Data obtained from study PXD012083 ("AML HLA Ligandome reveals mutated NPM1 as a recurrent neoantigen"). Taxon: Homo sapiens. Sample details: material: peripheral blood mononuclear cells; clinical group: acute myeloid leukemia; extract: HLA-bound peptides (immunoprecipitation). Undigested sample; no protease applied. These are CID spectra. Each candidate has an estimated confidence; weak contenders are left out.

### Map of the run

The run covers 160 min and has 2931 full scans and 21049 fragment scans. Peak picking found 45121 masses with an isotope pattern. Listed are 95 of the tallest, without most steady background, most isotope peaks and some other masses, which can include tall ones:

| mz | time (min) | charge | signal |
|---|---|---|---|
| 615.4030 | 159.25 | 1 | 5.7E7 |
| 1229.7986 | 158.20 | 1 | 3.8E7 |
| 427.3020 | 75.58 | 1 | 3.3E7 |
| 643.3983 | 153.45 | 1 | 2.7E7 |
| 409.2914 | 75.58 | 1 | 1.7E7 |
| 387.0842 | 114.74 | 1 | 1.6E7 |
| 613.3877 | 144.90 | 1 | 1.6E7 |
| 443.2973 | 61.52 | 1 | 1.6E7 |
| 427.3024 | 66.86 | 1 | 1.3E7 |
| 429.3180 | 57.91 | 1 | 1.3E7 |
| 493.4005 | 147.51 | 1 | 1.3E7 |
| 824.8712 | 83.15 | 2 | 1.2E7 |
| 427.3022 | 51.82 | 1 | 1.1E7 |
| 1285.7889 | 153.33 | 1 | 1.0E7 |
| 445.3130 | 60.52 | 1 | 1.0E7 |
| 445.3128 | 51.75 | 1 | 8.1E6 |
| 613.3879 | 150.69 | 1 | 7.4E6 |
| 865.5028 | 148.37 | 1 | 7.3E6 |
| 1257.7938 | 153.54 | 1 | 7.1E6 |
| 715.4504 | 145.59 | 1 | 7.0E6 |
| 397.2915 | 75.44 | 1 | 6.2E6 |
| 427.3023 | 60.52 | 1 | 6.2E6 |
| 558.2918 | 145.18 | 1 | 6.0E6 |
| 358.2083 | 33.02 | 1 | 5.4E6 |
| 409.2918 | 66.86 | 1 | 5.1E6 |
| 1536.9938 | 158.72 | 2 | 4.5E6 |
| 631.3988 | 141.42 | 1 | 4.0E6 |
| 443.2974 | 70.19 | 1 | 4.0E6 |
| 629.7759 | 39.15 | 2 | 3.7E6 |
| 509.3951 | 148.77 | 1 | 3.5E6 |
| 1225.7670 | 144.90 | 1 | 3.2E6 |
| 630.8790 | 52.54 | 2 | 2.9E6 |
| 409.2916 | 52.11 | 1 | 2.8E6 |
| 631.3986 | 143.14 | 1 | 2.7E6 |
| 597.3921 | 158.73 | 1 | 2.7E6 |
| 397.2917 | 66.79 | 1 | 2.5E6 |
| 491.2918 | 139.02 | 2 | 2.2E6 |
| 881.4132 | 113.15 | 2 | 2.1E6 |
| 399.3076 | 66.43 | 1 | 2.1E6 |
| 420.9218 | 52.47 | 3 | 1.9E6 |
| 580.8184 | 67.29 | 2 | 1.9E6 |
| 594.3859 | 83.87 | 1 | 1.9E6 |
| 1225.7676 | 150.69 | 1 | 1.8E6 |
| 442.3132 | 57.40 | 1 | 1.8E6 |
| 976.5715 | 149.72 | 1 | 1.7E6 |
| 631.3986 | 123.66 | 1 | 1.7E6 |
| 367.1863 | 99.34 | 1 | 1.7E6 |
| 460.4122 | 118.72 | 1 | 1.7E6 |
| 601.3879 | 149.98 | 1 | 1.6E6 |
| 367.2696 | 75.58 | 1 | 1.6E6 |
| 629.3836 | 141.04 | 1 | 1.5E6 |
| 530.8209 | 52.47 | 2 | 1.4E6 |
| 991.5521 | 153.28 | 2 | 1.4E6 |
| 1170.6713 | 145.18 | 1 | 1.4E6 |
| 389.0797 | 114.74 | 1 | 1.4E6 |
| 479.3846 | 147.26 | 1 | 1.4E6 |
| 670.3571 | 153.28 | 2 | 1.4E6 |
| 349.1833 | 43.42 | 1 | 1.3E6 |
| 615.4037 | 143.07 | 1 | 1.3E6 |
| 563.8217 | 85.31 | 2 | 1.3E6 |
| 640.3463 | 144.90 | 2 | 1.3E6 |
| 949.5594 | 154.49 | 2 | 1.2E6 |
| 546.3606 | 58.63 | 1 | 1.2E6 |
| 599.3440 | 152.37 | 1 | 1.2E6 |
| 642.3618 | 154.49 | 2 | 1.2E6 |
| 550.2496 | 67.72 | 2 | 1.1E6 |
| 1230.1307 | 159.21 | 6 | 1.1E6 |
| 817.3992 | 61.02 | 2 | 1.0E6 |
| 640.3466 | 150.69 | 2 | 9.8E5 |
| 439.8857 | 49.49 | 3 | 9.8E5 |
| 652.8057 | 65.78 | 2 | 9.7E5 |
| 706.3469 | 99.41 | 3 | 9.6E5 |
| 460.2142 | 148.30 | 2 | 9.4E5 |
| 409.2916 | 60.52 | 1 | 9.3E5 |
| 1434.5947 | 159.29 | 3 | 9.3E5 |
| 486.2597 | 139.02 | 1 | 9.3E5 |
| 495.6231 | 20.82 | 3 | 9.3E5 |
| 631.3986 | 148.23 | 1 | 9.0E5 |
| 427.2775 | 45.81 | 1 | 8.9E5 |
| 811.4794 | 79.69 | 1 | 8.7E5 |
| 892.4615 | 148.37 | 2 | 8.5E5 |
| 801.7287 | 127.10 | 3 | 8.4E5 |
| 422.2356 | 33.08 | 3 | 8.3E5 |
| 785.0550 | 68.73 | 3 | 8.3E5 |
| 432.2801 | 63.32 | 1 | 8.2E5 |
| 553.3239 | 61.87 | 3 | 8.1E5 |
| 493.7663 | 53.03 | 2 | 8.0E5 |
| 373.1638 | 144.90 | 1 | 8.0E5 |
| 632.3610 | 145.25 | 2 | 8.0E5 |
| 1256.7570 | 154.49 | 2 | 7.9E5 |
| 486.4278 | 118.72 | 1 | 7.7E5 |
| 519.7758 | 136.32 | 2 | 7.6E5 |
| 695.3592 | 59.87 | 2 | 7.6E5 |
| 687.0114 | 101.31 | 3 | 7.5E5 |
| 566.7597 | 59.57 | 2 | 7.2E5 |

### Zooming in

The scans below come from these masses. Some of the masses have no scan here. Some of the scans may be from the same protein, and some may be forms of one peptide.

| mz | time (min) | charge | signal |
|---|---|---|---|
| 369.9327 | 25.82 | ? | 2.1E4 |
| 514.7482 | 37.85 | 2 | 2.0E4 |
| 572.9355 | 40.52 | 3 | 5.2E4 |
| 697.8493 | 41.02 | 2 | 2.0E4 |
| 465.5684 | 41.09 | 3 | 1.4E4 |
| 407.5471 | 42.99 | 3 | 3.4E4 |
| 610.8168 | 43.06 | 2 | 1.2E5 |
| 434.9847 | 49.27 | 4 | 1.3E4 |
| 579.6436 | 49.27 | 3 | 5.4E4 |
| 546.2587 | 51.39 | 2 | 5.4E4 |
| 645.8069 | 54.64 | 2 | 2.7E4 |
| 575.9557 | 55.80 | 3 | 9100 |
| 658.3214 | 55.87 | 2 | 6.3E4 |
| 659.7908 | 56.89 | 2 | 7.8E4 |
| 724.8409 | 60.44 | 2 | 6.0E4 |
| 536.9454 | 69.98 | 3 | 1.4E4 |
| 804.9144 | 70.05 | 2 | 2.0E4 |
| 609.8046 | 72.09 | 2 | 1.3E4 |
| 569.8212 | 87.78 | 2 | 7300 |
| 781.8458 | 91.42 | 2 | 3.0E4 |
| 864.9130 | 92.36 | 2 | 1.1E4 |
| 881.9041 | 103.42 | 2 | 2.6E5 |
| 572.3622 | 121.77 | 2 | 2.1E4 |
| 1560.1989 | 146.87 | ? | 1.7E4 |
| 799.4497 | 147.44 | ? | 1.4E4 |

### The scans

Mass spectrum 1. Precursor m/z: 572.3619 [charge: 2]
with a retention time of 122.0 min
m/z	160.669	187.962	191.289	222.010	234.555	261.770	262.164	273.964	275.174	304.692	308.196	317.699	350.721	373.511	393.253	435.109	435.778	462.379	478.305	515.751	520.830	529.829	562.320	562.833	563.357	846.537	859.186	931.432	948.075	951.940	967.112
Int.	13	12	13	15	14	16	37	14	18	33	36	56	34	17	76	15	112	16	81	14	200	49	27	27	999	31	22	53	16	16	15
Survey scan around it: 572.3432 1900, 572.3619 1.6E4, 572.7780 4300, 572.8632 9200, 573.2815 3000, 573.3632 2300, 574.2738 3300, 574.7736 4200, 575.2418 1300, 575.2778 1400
Candidate sequences: none found

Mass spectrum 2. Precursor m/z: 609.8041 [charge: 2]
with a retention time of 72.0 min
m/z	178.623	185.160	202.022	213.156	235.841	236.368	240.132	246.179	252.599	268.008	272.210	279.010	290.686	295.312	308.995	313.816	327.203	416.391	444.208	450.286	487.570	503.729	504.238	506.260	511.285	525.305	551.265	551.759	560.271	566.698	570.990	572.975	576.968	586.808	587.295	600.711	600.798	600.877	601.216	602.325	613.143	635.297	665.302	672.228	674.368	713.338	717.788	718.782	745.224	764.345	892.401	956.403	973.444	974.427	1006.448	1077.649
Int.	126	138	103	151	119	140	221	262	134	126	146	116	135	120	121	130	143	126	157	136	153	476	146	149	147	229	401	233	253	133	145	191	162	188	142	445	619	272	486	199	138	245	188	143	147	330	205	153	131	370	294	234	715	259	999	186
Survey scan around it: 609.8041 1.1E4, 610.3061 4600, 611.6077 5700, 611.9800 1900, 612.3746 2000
Candidate sequences:
* VLNQEEMEKV | 99%
Source protein: Caspase recruitment domain-containing protein 16 (CARD16, Q5EG05)
Explained peaks:
- a2, 185.160
- b2, 213.156
- y2, 246.179
- b3, 327.203
- y8^2, 503.729
- y4, 506.260
- b9^2, 551.265
- y9-17^2, 551.759
- y9^2, 560.271
- precursor-18^2, 600.798
- y5, 635.297
- b6, 713.338
- y6, 764.345
- y7, 892.401
- b8-17, 956.403
- b8, 973.444
- y8, 1006.448

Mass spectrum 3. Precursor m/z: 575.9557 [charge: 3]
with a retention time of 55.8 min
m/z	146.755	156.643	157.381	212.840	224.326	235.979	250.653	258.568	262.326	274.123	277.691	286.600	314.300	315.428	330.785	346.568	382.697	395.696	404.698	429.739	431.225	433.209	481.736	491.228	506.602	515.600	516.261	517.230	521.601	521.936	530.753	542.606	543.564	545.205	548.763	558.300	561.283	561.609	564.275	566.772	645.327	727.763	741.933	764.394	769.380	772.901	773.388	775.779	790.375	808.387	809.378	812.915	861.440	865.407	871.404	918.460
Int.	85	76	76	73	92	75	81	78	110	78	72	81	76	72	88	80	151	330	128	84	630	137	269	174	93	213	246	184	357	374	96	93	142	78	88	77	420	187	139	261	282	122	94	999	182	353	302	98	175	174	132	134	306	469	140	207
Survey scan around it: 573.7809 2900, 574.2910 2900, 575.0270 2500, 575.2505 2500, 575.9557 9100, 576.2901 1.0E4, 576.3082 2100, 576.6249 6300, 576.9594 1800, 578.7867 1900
Candidate sequences:
* TSGRDKYGPPVRTEY | 99%
Source protein: Serine/arginine-rich splicing factor 6 (SRSF6, Q13247)
Explained peaks:
- y6^2, 382.697
- b7-18^2, 395.696
- b7^2, 404.698
- y7^2, 431.225
- b8^2, 433.209
- b9^2, 481.736
- b5, 517.230
- b6, 645.327
- y6, 764.394
- y13^2, 769.380
- b14^2, 772.901
- b7-18, 790.375
- b7, 808.387
- y7, 861.440
- b8, 865.407
- y8, 918.460

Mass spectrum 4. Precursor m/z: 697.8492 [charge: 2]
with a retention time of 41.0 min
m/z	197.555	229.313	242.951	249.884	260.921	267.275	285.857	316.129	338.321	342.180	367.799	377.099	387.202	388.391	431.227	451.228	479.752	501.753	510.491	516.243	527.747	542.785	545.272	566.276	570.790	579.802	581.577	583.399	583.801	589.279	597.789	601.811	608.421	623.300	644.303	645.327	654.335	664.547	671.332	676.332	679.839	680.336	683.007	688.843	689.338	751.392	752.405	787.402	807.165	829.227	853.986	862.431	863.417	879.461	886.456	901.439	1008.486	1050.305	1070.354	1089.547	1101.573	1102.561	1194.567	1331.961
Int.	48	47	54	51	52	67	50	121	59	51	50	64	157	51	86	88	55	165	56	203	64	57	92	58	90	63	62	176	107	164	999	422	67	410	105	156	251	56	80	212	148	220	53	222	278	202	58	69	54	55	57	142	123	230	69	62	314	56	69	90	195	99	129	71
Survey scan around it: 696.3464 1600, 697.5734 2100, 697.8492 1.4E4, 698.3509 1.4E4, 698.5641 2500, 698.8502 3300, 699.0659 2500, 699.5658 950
Candidate sequences:
* SLWEQKGGSKTSS | 99%
Source protein: Lymphocyte-specific protein 1 (LSP1, P33241)
Explained peaks:
- WE internal, 316.129
- b3, 387.202
- y9-18^2, 431.227
- b4, 516.243
- y6, 566.276
- y11-17^2, 589.279
- y11^2, 597.789
- b11^2, 601.811
- y7, 623.300
- b5, 644.303
- b12^2, 645.327
- y12^2, 654.335
- precursor-18^2, 688.843
- precursor-17^2, 689.338
- y8, 751.392
- y9-17, 862.431
- y9, 879.461
- b8, 886.456
- y10, 1008.486
- b10, 1101.573
- y11, 1194.567

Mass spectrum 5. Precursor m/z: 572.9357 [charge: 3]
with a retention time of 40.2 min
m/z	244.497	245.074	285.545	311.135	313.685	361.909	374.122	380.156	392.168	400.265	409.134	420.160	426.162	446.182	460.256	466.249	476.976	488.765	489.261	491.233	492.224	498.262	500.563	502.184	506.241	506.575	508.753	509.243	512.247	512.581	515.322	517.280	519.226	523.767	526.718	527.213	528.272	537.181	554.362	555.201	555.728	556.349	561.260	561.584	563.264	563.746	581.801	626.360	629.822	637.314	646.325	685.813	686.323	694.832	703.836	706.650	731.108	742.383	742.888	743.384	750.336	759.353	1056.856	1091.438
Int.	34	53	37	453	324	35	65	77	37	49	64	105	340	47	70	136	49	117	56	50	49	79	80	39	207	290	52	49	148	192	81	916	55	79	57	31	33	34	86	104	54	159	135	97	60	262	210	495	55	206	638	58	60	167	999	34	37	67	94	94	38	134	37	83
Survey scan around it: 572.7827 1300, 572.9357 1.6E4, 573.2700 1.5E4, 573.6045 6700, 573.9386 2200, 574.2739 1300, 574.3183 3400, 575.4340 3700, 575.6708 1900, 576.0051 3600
Candidate sequences:
* [Gln->pyro-Glu]-QAQDEEGGGHVPERPK | 99%
Source protein: Lymphocyte-specific protein 1 (LSP1, P33241)
Explained peaks:
- DE internal, 245.074
- b3, 311.135
- y5^2, 313.685
- DEE internal, 374.122
- y3, 400.265
- b4-17, 409.134
- b4, 426.162
- y8^2, 460.256
- y9^2, 488.765
- y14^3, 512.247
- y14^3 iso1, 512.581
- y10^2, 517.280
- a5, 527.213
- b5, 555.201
- y11^2, 581.801
- y5, 626.360
- y12-18^2, 637.314
- y12^2, 646.325
- y13-18^2, 694.832
- y13^2, 703.836
- y14-17^2, 759.353
- b11, 1091.438

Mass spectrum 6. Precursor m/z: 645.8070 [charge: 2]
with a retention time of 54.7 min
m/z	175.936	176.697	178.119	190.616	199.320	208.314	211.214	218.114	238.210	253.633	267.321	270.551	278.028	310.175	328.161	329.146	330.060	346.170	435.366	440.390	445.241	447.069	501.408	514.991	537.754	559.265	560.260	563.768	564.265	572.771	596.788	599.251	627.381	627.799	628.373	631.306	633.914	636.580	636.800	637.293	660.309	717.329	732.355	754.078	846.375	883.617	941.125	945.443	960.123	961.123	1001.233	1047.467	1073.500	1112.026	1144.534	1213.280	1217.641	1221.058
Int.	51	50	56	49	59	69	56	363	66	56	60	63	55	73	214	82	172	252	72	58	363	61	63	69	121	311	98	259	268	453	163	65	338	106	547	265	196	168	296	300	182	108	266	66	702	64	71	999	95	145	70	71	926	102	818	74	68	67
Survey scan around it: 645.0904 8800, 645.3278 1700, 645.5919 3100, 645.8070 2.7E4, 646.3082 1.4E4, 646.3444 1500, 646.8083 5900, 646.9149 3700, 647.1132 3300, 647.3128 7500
Candidate sequences:
* SRWETGEVQAQ | 99%
Source protein: Lymphocyte-specific protein 1 (LSP1, P33241)
Explained peaks:
- y2, 218.114
- y3-18, 328.161
- y3-17, 329.146
- y3, 346.170
- y4, 445.241
- b4, 559.265
- b10-18^2, 563.768
- b10-17^2, 564.265
- b10^2, 572.771
- y6, 631.306
- precursor-18^2, 636.800
- precursor-17^2, 637.293
- b5, 660.309
- b6, 717.329
- y7, 732.355
- b7, 846.375
- b8, 945.443
- y9, 1047.467
- b9, 1073.500
- b10, 1144.534

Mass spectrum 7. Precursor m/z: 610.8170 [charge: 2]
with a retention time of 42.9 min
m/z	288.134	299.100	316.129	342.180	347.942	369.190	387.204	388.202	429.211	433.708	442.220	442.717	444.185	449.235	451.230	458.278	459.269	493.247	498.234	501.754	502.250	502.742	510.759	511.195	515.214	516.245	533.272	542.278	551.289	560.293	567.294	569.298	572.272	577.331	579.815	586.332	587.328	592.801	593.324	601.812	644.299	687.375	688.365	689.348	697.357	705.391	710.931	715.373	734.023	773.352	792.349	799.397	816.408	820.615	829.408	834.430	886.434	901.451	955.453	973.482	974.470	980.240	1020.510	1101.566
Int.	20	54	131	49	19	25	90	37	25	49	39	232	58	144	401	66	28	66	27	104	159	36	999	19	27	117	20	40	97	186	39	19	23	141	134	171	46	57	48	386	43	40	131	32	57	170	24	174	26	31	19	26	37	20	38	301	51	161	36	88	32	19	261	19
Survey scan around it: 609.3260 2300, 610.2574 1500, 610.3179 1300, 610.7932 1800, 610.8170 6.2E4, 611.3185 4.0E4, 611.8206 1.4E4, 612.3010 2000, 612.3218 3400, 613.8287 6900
Against scan 4, this peptide measures about 174.06 Da lighter. Shared peaks include that scan's b3, b4, b5 and b10. Shifted by that mass: scan 4's y7 to 449.235 (y5 here), y8 to 577.331 (y6 here), y9 to 705.391 (y7 here), y10 to 834.430 (y8 here), y11 to 1020.510 (y9 here).
Candidate sequences:
* SLWEQKGGSKT | 99%
Source protein: Lymphocyte-specific protein 1 (LSP1, P33241)
Explained peaks:
- WE-28 internal, 288.134
- WE internal, 316.129
- b3-18, 369.190
- b3, 387.204
- LWE internal, 429.211
- WEQ internal, 444.185
- y5, 449.235
- b4-18, 498.234
- y9-18^2, 501.754
- y9-17^2, 502.250
- y9^2, 510.759
- b4, 516.245
- b10-18^2, 542.278
- b10^2, 551.289
- y10^2, 567.294
- y6, 577.331
- precursor-18^2, 601.812
- b5, 644.299
- y7-18, 687.375
- y7-17, 688.365
- y7, 705.391
- y8-18, 816.408
- b7, 829.408
- y8, 834.430
- b8, 886.434
- b9-18, 955.453
- b9, 973.482
- y9, 1020.510
- b10, 1101.566

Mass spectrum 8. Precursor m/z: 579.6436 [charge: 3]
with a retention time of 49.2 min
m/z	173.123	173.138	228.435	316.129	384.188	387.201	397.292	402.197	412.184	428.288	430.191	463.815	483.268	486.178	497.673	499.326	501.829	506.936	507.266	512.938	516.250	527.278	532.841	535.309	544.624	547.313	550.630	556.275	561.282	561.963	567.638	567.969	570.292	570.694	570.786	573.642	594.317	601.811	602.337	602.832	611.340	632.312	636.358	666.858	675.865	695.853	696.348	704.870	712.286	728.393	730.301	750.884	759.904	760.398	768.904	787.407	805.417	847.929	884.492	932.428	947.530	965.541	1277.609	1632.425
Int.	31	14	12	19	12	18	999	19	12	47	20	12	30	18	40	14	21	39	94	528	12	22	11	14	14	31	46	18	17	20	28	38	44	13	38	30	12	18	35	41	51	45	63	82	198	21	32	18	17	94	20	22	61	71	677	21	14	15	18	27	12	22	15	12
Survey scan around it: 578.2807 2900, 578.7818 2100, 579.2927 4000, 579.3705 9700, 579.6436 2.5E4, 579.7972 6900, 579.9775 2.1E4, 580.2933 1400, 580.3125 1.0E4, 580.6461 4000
Relative to scan 4, the neutral mass is about 342.23 Da heavier. Shared peaks include that scan's b3, b4 and b11^2. Shifted by that mass, divided by the ion's charge: scan 4's y7 to 965.541 (y10 here), y11^2 to 768.904 (y14^2 here).
Candidate sequences:
* SLWEQKGGSKTSSTIK | 90%
Source protein: Lymphocyte-specific protein 1 (LSP1, P33241)
Explained peaks:
- b3, 387.201
- y10^2, 483.268
- y14^3, 512.938
- b4, 516.250
- y5, 535.309
- y11^2, 547.313
- y15^3, 550.630
- precursor-18^3, 573.642
- b11^2, 601.811
- y12-18^2, 602.337
- y12-17^2, 602.832
- y12^2, 611.340
- y6, 636.358
- y13-18^2, 666.858
- y13^2, 675.865
- y14-18^2, 759.904
- y14-17^2, 760.398
- y14^2, 768.904
- b15-17^2, 787.407
- y10-18, 947.530
- y10, 965.541

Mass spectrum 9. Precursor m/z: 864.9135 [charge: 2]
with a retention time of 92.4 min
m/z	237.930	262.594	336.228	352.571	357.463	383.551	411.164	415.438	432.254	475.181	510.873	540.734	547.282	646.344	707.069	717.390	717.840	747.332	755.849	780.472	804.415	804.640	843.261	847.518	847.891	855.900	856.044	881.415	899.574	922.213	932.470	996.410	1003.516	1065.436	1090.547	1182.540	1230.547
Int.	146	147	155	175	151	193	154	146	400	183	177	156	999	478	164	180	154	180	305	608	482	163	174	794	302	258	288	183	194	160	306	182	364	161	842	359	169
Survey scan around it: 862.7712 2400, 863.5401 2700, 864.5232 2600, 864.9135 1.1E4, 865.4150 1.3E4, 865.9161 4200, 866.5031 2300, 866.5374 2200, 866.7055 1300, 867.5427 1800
Candidate sequences:
* VFDNYSAQSAVDGRTV | 99%
Source protein: Rho-related GTP-binding protein RhoG (RHOG, P84095)
Explained peaks:
- y4, 432.254
- y5, 547.282
- y6, 646.344
- y7, 717.390
- b14-17^2, 747.332
- b14^2, 755.849
- y8, 804.415
- precursor-18^2, 855.900
- y9, 932.470
- y10, 1003.516
- y11, 1090.547
- b11, 1182.540

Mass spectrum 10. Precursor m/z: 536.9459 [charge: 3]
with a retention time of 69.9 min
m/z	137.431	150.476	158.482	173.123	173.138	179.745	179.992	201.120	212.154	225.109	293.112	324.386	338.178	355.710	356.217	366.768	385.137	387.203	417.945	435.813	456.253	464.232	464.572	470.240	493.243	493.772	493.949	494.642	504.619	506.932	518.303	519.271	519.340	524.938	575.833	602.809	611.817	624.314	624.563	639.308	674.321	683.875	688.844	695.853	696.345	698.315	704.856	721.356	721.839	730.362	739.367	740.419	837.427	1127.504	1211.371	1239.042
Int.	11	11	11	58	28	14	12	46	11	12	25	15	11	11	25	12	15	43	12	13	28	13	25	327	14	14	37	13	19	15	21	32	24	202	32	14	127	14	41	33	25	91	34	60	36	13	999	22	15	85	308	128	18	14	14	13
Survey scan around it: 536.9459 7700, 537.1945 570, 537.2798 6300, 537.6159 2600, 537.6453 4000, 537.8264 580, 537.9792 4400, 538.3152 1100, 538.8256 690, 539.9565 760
Against scan 8, this peptide measures about 128.09 Da lighter. Recurring here: scan 8's b3. Shifted by that mass, divided by the ion's charge: scan 8's y13^2 to 611.817 (y12^2 here), y14^2 to 704.856 (y13^2 here), y14^3 to 470.240 (y13^3 here).
Candidate sequences:
* SLWEQKGGSKTSSTI | 90%
Source protein: Lymphocyte-specific protein 1 (LSP1, P33241)
Explained peaks:
- b2, 201.120
- b3, 387.203
- y13^3, 470.240
- y12-18^2, 602.809
- y12^2, 611.817
- b13^2, 688.844
- y13-18^2, 695.853
- y13-17^2, 696.345
- y13^2, 704.856
- b14-18^2, 730.362
- b14^2, 739.367
- y9, 837.427

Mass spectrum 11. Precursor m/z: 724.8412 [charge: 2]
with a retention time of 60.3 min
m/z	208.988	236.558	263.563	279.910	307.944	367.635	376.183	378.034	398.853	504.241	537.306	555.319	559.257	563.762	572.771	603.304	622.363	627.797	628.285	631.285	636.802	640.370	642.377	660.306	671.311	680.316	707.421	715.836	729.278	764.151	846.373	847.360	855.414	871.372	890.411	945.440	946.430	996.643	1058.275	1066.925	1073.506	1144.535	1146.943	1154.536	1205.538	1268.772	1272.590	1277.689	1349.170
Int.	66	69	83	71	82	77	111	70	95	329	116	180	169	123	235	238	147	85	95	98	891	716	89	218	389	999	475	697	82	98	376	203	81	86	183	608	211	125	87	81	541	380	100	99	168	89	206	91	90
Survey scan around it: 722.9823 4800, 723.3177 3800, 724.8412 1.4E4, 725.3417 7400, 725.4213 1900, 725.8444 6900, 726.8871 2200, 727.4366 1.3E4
Against scan 6, the neutral mass is about 158.07 Da heavier. The peaks in common include that scan's b4, b5, b7, b8, b9, b10 and b10^2. Moved by the same mass: that scan's y2 to 376.183 (y4 here), y3 to 504.241 (y5 here), y4 to 603.304 (y6 here), y7 to 890.411 (y9 here), y9 to 1205.538 (y11 here).
Candidate sequences:
* SRWETGEVQAQSA | 99%
Source protein: Lymphocyte-specific protein 1 (LSP1, P33241)
Explained peaks:
- y4, 376.183
- y5, 504.241
- b4, 559.257
- b10-18^2, 563.762
- b10^2, 572.771
- y6, 603.304
- b11-18^2, 627.797
- b11-17^2, 628.285
- b11^2, 636.802
- b5, 660.306
- b12-18^2, 671.311
- b12^2, 680.316
- precursor-18^2, 715.836
- b7, 846.373
- y9, 890.411
- b8, 945.440
- b9, 1073.506
- b10, 1144.535
- y11, 1205.538
- b11, 1272.590

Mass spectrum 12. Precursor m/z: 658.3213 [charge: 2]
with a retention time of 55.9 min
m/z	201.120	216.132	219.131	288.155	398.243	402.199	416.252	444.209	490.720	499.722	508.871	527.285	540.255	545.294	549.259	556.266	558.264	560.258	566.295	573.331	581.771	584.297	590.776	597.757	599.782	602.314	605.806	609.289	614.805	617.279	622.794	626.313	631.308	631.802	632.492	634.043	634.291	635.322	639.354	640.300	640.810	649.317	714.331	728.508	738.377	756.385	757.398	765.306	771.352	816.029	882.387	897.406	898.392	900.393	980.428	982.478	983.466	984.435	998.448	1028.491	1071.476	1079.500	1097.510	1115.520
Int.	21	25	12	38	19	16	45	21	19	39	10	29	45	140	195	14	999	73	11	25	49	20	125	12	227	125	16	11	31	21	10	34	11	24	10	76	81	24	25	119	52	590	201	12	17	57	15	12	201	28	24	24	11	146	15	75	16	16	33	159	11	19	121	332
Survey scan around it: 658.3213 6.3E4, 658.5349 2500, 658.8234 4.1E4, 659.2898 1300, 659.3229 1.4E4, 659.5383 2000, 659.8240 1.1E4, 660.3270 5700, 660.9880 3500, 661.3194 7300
Candidate sequences:
* SLSKEGPGPEDTV | 99%
Source protein: Lymphocyte-specific protein 1 (LSP1, P33241)
Explained peaks:
- b2, 201.120
- SK internal, 216.132
- y2, 219.131
- b3, 288.155
- b4-18, 398.243
- SKEG internal, 402.199
- b4, 416.252
- b5-18, 527.285
- b11-18^2, 540.255
- b5, 545.294
- b11^2, 549.259
- y11^2, 558.264
- y5, 560.258
- b6-18, 584.297
- b12-18^2, 590.776
- b12^2, 599.782
- b6, 602.314
- y12-18^2, 605.806
- y12^2, 614.805
- y6, 617.279
- precursor-18^2, 649.317
- y7, 714.331
- b8-18, 738.377
- b8, 756.385
- y8, 771.352
- y9-18, 882.387
- y9, 900.393
- b10, 982.478
- y10, 1028.491
- b11-18, 1079.500
- b11, 1097.510
- y11, 1115.520

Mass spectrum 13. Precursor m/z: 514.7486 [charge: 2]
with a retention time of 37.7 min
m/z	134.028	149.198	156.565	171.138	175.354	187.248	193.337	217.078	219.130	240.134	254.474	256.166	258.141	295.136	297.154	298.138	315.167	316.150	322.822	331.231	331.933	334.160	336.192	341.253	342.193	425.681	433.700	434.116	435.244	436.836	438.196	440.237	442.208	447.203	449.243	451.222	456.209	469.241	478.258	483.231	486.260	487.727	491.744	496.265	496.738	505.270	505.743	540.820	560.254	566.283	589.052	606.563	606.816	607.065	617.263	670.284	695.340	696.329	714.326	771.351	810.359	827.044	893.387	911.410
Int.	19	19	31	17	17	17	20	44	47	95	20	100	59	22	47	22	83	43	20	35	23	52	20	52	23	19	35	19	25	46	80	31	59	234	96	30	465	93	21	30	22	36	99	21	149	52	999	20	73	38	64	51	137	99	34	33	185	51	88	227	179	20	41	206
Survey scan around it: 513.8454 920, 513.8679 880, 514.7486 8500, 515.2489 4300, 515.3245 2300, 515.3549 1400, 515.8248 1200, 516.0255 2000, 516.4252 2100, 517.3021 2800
Compared with scan 12, this peptide measures about 287.15 Da lighter. Recurring here: that scan's y2, y5, y7 and y8. Shifted by that mass: scan 12's b5 to 258.141 (b2 here), b6 to 315.167 (b3 here), b8 to 469.241 (b5 here), b10 to 695.340 (b7 here), b11 to 810.359 (b8 here).
Candidate sequences:
* KEGPGPEDTV | 99%
Source protein: Lymphocyte-specific protein 1 (LSP1, P33241)
Explained peaks:
- y2, 219.130
- b2-18, 240.134
- b2, 258.141
- b3-18, 297.154
- b3-17, 298.138
- b3, 315.167
- y3-18, 316.150
- y3, 334.160
- b9-18^2, 447.203
- b5-18, 451.222
- b9^2, 456.209
- b5, 469.241
- precursor-18^2, 505.743
- y5, 560.254
- b6, 566.283
- b7, 695.340
- y7-18, 696.329
- y7, 714.326
- y8, 771.351
- b8, 810.359
- b9-18, 893.387
- b9, 911.410

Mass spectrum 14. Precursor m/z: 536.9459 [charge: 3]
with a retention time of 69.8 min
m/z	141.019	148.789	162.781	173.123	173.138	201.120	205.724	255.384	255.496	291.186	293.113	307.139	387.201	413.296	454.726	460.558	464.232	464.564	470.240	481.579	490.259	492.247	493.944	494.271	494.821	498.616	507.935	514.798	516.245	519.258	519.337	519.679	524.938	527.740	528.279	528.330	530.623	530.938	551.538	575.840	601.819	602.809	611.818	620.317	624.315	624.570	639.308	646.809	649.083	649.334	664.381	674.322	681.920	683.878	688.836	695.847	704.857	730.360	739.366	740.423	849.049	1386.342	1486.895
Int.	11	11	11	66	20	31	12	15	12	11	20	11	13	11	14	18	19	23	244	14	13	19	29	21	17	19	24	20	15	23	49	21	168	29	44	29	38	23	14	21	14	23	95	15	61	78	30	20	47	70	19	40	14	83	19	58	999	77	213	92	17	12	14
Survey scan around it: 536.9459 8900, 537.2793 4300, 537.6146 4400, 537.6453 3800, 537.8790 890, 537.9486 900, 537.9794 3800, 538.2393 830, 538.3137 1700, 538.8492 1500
The same precursor as scan 10 and at about the same time. Recurring here: scan 10's b2, b3, b13^2, b14^2, y12^2, y13^2 and y13^3.
Candidate sequences:
* SLWEQKGGSKTSSTI | 90%
Source protein: Lymphocyte-specific protein 1 (LSP1, P33241)
Explained peaks:
- b2, 201.120
- b3, 387.201
- y13^3, 470.240
- y5-18, 490.259
- y14^3, 507.935
- b4, 516.245
- precursor-18^3, 530.938
- b11^2, 601.819
- y12-18^2, 602.809
- y12^2, 611.818
- b13^2, 688.836
- y13-18^2, 695.847
- y13^2, 704.857
- b14-18^2, 730.360
- b14^2, 739.366

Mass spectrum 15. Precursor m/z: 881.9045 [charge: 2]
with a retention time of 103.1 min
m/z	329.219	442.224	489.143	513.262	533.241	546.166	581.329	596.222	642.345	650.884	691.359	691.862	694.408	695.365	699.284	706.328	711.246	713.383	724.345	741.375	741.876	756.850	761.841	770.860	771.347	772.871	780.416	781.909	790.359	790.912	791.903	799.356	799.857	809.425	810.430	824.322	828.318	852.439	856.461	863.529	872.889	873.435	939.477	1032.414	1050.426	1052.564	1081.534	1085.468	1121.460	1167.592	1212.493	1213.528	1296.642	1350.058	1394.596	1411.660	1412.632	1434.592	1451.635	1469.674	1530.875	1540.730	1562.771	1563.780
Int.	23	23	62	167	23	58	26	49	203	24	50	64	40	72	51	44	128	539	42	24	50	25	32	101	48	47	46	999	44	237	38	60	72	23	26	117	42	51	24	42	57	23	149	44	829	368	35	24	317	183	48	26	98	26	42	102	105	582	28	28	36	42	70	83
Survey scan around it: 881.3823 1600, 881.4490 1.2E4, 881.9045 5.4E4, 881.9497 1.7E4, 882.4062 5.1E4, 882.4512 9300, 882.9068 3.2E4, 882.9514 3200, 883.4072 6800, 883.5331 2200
Candidate sequences:
* SLKPSEAPELDEDEGF | 99%
Source protein: Lymphocyte-specific protein 1 (LSP1, P33241)
Explained peaks:
- b3, 329.219
- DEDE internal, 489.143
- y5, 596.222
- b6, 642.345
- b7-18, 695.365
- PELDED internal, 699.284
- b13^2, 706.328
- y6, 711.246
- b7, 713.383
- b14-18^2, 761.841
- b14^2, 770.860
- b15-18^2, 790.359
- b15^2, 799.356
- b15^2 iso1, 799.857
- b8, 810.430
- y7, 824.322
- precursor-18^2, 872.889
- b9, 939.477
- y9-18, 1032.414
- y9, 1050.426
- b10, 1052.564
- y10, 1121.460
- b11, 1167.592
- b12, 1296.642
- b13, 1411.660
- y13, 1434.592

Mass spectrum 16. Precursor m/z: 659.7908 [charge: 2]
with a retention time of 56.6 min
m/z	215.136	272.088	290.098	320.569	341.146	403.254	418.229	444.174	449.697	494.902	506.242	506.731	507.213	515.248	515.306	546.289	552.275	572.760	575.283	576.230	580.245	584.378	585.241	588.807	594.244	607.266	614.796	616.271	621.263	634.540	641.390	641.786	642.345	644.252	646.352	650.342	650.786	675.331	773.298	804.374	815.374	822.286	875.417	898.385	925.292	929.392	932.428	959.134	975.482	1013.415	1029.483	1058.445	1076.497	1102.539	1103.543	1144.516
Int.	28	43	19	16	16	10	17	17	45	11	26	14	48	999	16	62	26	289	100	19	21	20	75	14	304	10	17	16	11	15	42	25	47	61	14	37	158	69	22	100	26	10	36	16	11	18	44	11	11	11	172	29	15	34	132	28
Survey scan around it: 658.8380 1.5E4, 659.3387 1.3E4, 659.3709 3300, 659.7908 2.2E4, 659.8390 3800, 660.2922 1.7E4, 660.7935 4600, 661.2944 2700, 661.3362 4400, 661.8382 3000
Candidate sequences:
* SSDPGAEEREEL | 99%
Source protein: Lymphocyte-specific protein 1 (LSP1, P33241)
Explained peaks:
- b3-18, 272.088
- b3, 290.098
- DPGA internal, 341.146
- b5, 444.174
- y9-18^2, 506.242
- y9-17^2, 506.731
- y9^2, 515.248
- y4, 546.289
- y10^2, 572.760
- b11-18^2, 585.241
- b11^2, 594.244
- y11-18^2, 607.266
- y11^2, 616.271
- b7, 644.252
- precursor-18^2, 650.786
- y5, 675.331
- b8, 773.298
- y6, 804.374
- y7, 875.417
- b9, 929.392
- y8, 932.428
- y9, 1029.483
- b10, 1058.445
- y10, 1144.516

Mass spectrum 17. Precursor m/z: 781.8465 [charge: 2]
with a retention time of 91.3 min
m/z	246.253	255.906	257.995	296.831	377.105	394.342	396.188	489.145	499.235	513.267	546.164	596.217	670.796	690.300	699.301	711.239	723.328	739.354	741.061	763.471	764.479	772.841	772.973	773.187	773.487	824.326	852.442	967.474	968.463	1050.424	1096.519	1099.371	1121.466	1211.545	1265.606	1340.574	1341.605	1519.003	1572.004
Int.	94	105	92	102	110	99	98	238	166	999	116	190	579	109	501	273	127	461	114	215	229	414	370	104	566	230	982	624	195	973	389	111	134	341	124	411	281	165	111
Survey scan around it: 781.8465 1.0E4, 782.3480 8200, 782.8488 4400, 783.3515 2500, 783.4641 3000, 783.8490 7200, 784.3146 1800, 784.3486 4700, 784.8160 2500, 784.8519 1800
Compared with scan 15, this peptide measures about 200.12 Da lighter. Recurring here: that scan's y5, y6, y7, y9 and y10. Moved by the same mass: scan 15's b7 to 513.267 (b5 here), b9 to 739.354 (b7 here), b10 to 852.442 (b8 here), b11 to 967.474 (b9 here), b12 to 1096.519 (b10 here).
Candidate sequences:
* KPSEAPELDEDEGF | 99%
Source protein: Lymphocyte-specific protein 1 (LSP1, P33241)
Explained peaks:
- DEDE internal, 489.145
- b5, 513.267
- y5, 596.217
- b12^2, 670.796
- b13-18^2, 690.300
- b13^2, 699.301
- y6, 711.239
- b7, 739.354
- precursor-18^2, 772.841
- y7, 824.326
- b8, 852.442
- b9, 967.474
- y9, 1050.424
- b10, 1096.519
- y10, 1121.466
- b11, 1211.545
- b12, 1340.574

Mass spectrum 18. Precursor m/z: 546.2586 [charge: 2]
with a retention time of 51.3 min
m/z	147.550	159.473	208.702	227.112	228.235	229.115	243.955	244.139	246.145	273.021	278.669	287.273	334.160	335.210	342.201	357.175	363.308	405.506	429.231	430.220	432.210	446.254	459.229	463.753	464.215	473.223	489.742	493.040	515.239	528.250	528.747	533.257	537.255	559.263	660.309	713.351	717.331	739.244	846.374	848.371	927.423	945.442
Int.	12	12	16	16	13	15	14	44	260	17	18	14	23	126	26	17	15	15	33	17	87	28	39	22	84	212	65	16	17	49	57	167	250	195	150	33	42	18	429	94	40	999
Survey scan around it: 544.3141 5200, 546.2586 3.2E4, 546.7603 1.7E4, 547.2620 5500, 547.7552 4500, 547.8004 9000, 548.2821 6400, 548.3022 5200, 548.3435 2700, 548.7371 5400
Compared with scan 6, the neutral mass is about 199.10 Da lighter. Recurring here: scan 6's b4, b5, b6, b7 and b8. Moved by the same mass, divided by the ion's charge: scan 6's b10^2 to 473.223 (b8^2 here), y4 to 246.145 (y2 here), y6 to 432.210 (y4 here), y7 to 533.257 (y5 here), y9 to 848.371 (y7 here).
Candidate sequences:
* SRWETGEVQ | 99%
Source protein: Lymphocyte-specific protein 1 (LSP1, P33241)
Explained peaks:
- b2-17, 227.112
- y2-17, 229.115
- b2, 244.139
- y2, 246.145
- y3-18, 357.175
- b3, 430.220
- y4, 432.210
- b8-18^2, 464.215
- b8^2, 473.223
- y5, 533.257
- precursor-18^2, 537.255
- b4, 559.263
- b5, 660.309
- b6, 717.331
- b7, 846.374
- y7, 848.371
- b8-18, 927.423
- b8, 945.442

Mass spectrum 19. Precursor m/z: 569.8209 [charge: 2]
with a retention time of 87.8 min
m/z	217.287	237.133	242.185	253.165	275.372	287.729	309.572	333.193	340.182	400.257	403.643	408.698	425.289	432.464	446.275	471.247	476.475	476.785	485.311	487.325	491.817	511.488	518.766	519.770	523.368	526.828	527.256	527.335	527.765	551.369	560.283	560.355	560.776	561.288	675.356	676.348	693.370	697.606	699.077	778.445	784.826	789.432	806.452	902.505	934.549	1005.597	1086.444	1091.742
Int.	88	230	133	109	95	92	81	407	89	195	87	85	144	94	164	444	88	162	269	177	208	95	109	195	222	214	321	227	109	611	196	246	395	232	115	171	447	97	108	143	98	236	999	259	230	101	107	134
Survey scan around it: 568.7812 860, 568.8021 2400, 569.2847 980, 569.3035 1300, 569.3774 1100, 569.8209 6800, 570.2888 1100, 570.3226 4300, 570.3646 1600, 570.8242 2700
Candidate sequences:
* HVQNTIIKW | 98%
Source protein: Caspase recruitment domain-containing protein 16 (CARD16, Q5EG05)
Explained peaks:
- b2, 237.133
- y2, 333.193
- y3, 446.275
- b6-18, 675.356
- b6-17, 676.348
- b6, 693.370
- b7-17, 789.432
- b7, 806.452
- y7, 902.505
- b8, 934.549

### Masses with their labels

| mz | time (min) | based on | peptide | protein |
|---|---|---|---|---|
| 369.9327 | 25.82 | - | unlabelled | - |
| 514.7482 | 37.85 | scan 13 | KEGPGPEDTV | LSP1 |
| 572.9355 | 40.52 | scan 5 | [Gln->pyro-Glu]-QAQDEEGGGHVPERPK | LSP1 |
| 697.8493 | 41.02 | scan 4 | SLWEQKGGSKTSS | LSP1 |
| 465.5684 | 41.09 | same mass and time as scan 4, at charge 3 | SLWEQKGGSKTSS | LSP1 |
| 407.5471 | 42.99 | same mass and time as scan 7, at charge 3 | SLWEQKGGSKT | LSP1 |
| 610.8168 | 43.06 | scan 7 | SLWEQKGGSKT | LSP1 |
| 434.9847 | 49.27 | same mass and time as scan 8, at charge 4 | SLWEQKGGSKTSSTIK | LSP1 |
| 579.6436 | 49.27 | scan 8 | SLWEQKGGSKTSSTIK | LSP1 |
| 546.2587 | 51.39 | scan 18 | SRWETGEVQ | LSP1 |
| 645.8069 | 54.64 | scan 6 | SRWETGEVQAQ | LSP1 |
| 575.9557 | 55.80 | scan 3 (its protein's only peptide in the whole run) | TSGRDKYGPPVRTEY | SRSF6 (rests on one peptide) |
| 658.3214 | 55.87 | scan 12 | SLSKEGPGPEDTV | LSP1 |
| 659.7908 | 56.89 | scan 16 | SSDPGAEEREEL | LSP1 |
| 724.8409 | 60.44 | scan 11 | SRWETGEVQAQSA | LSP1 |
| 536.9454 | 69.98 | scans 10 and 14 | SLWEQKGGSKTSSTI | LSP1 |
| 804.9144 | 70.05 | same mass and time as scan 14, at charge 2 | SLWEQKGGSKTSSTI | LSP1 |
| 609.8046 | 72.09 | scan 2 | VLNQEEMEKV | CARD16 |
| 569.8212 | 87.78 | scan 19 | HVQNTIIKW | CARD16 |
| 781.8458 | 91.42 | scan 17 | KPSEAPELDEDEGF | LSP1 |
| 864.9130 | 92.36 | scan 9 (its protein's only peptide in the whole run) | VFDNYSAQSAVDGRTV | RHOG (rests on one peptide) |
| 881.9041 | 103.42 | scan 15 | SLKPSEAPELDEDEGF | LSP1 |
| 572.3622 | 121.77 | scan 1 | unlabelled | - |
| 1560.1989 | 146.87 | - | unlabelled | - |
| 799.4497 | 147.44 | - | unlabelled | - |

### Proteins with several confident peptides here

- Scans 2 and 19: 2 peptides of Caspase recruitment domain-containing protein 16 (CARD16, Q5EG05). These scans cover residues 34-43 and 132-140 of its 197 residues.
- Scans 4, 5, 6, 7, 8, 10, 11, 12, 13, 14, 15, 16, 17 and 18: 13 peptides of Lymphocyte-specific protein 1 (LSP1, P33241). These scans cover residues 5-16, 45-60, 66-81, 139-151, 265-277 and 295-310 of its 339 residues.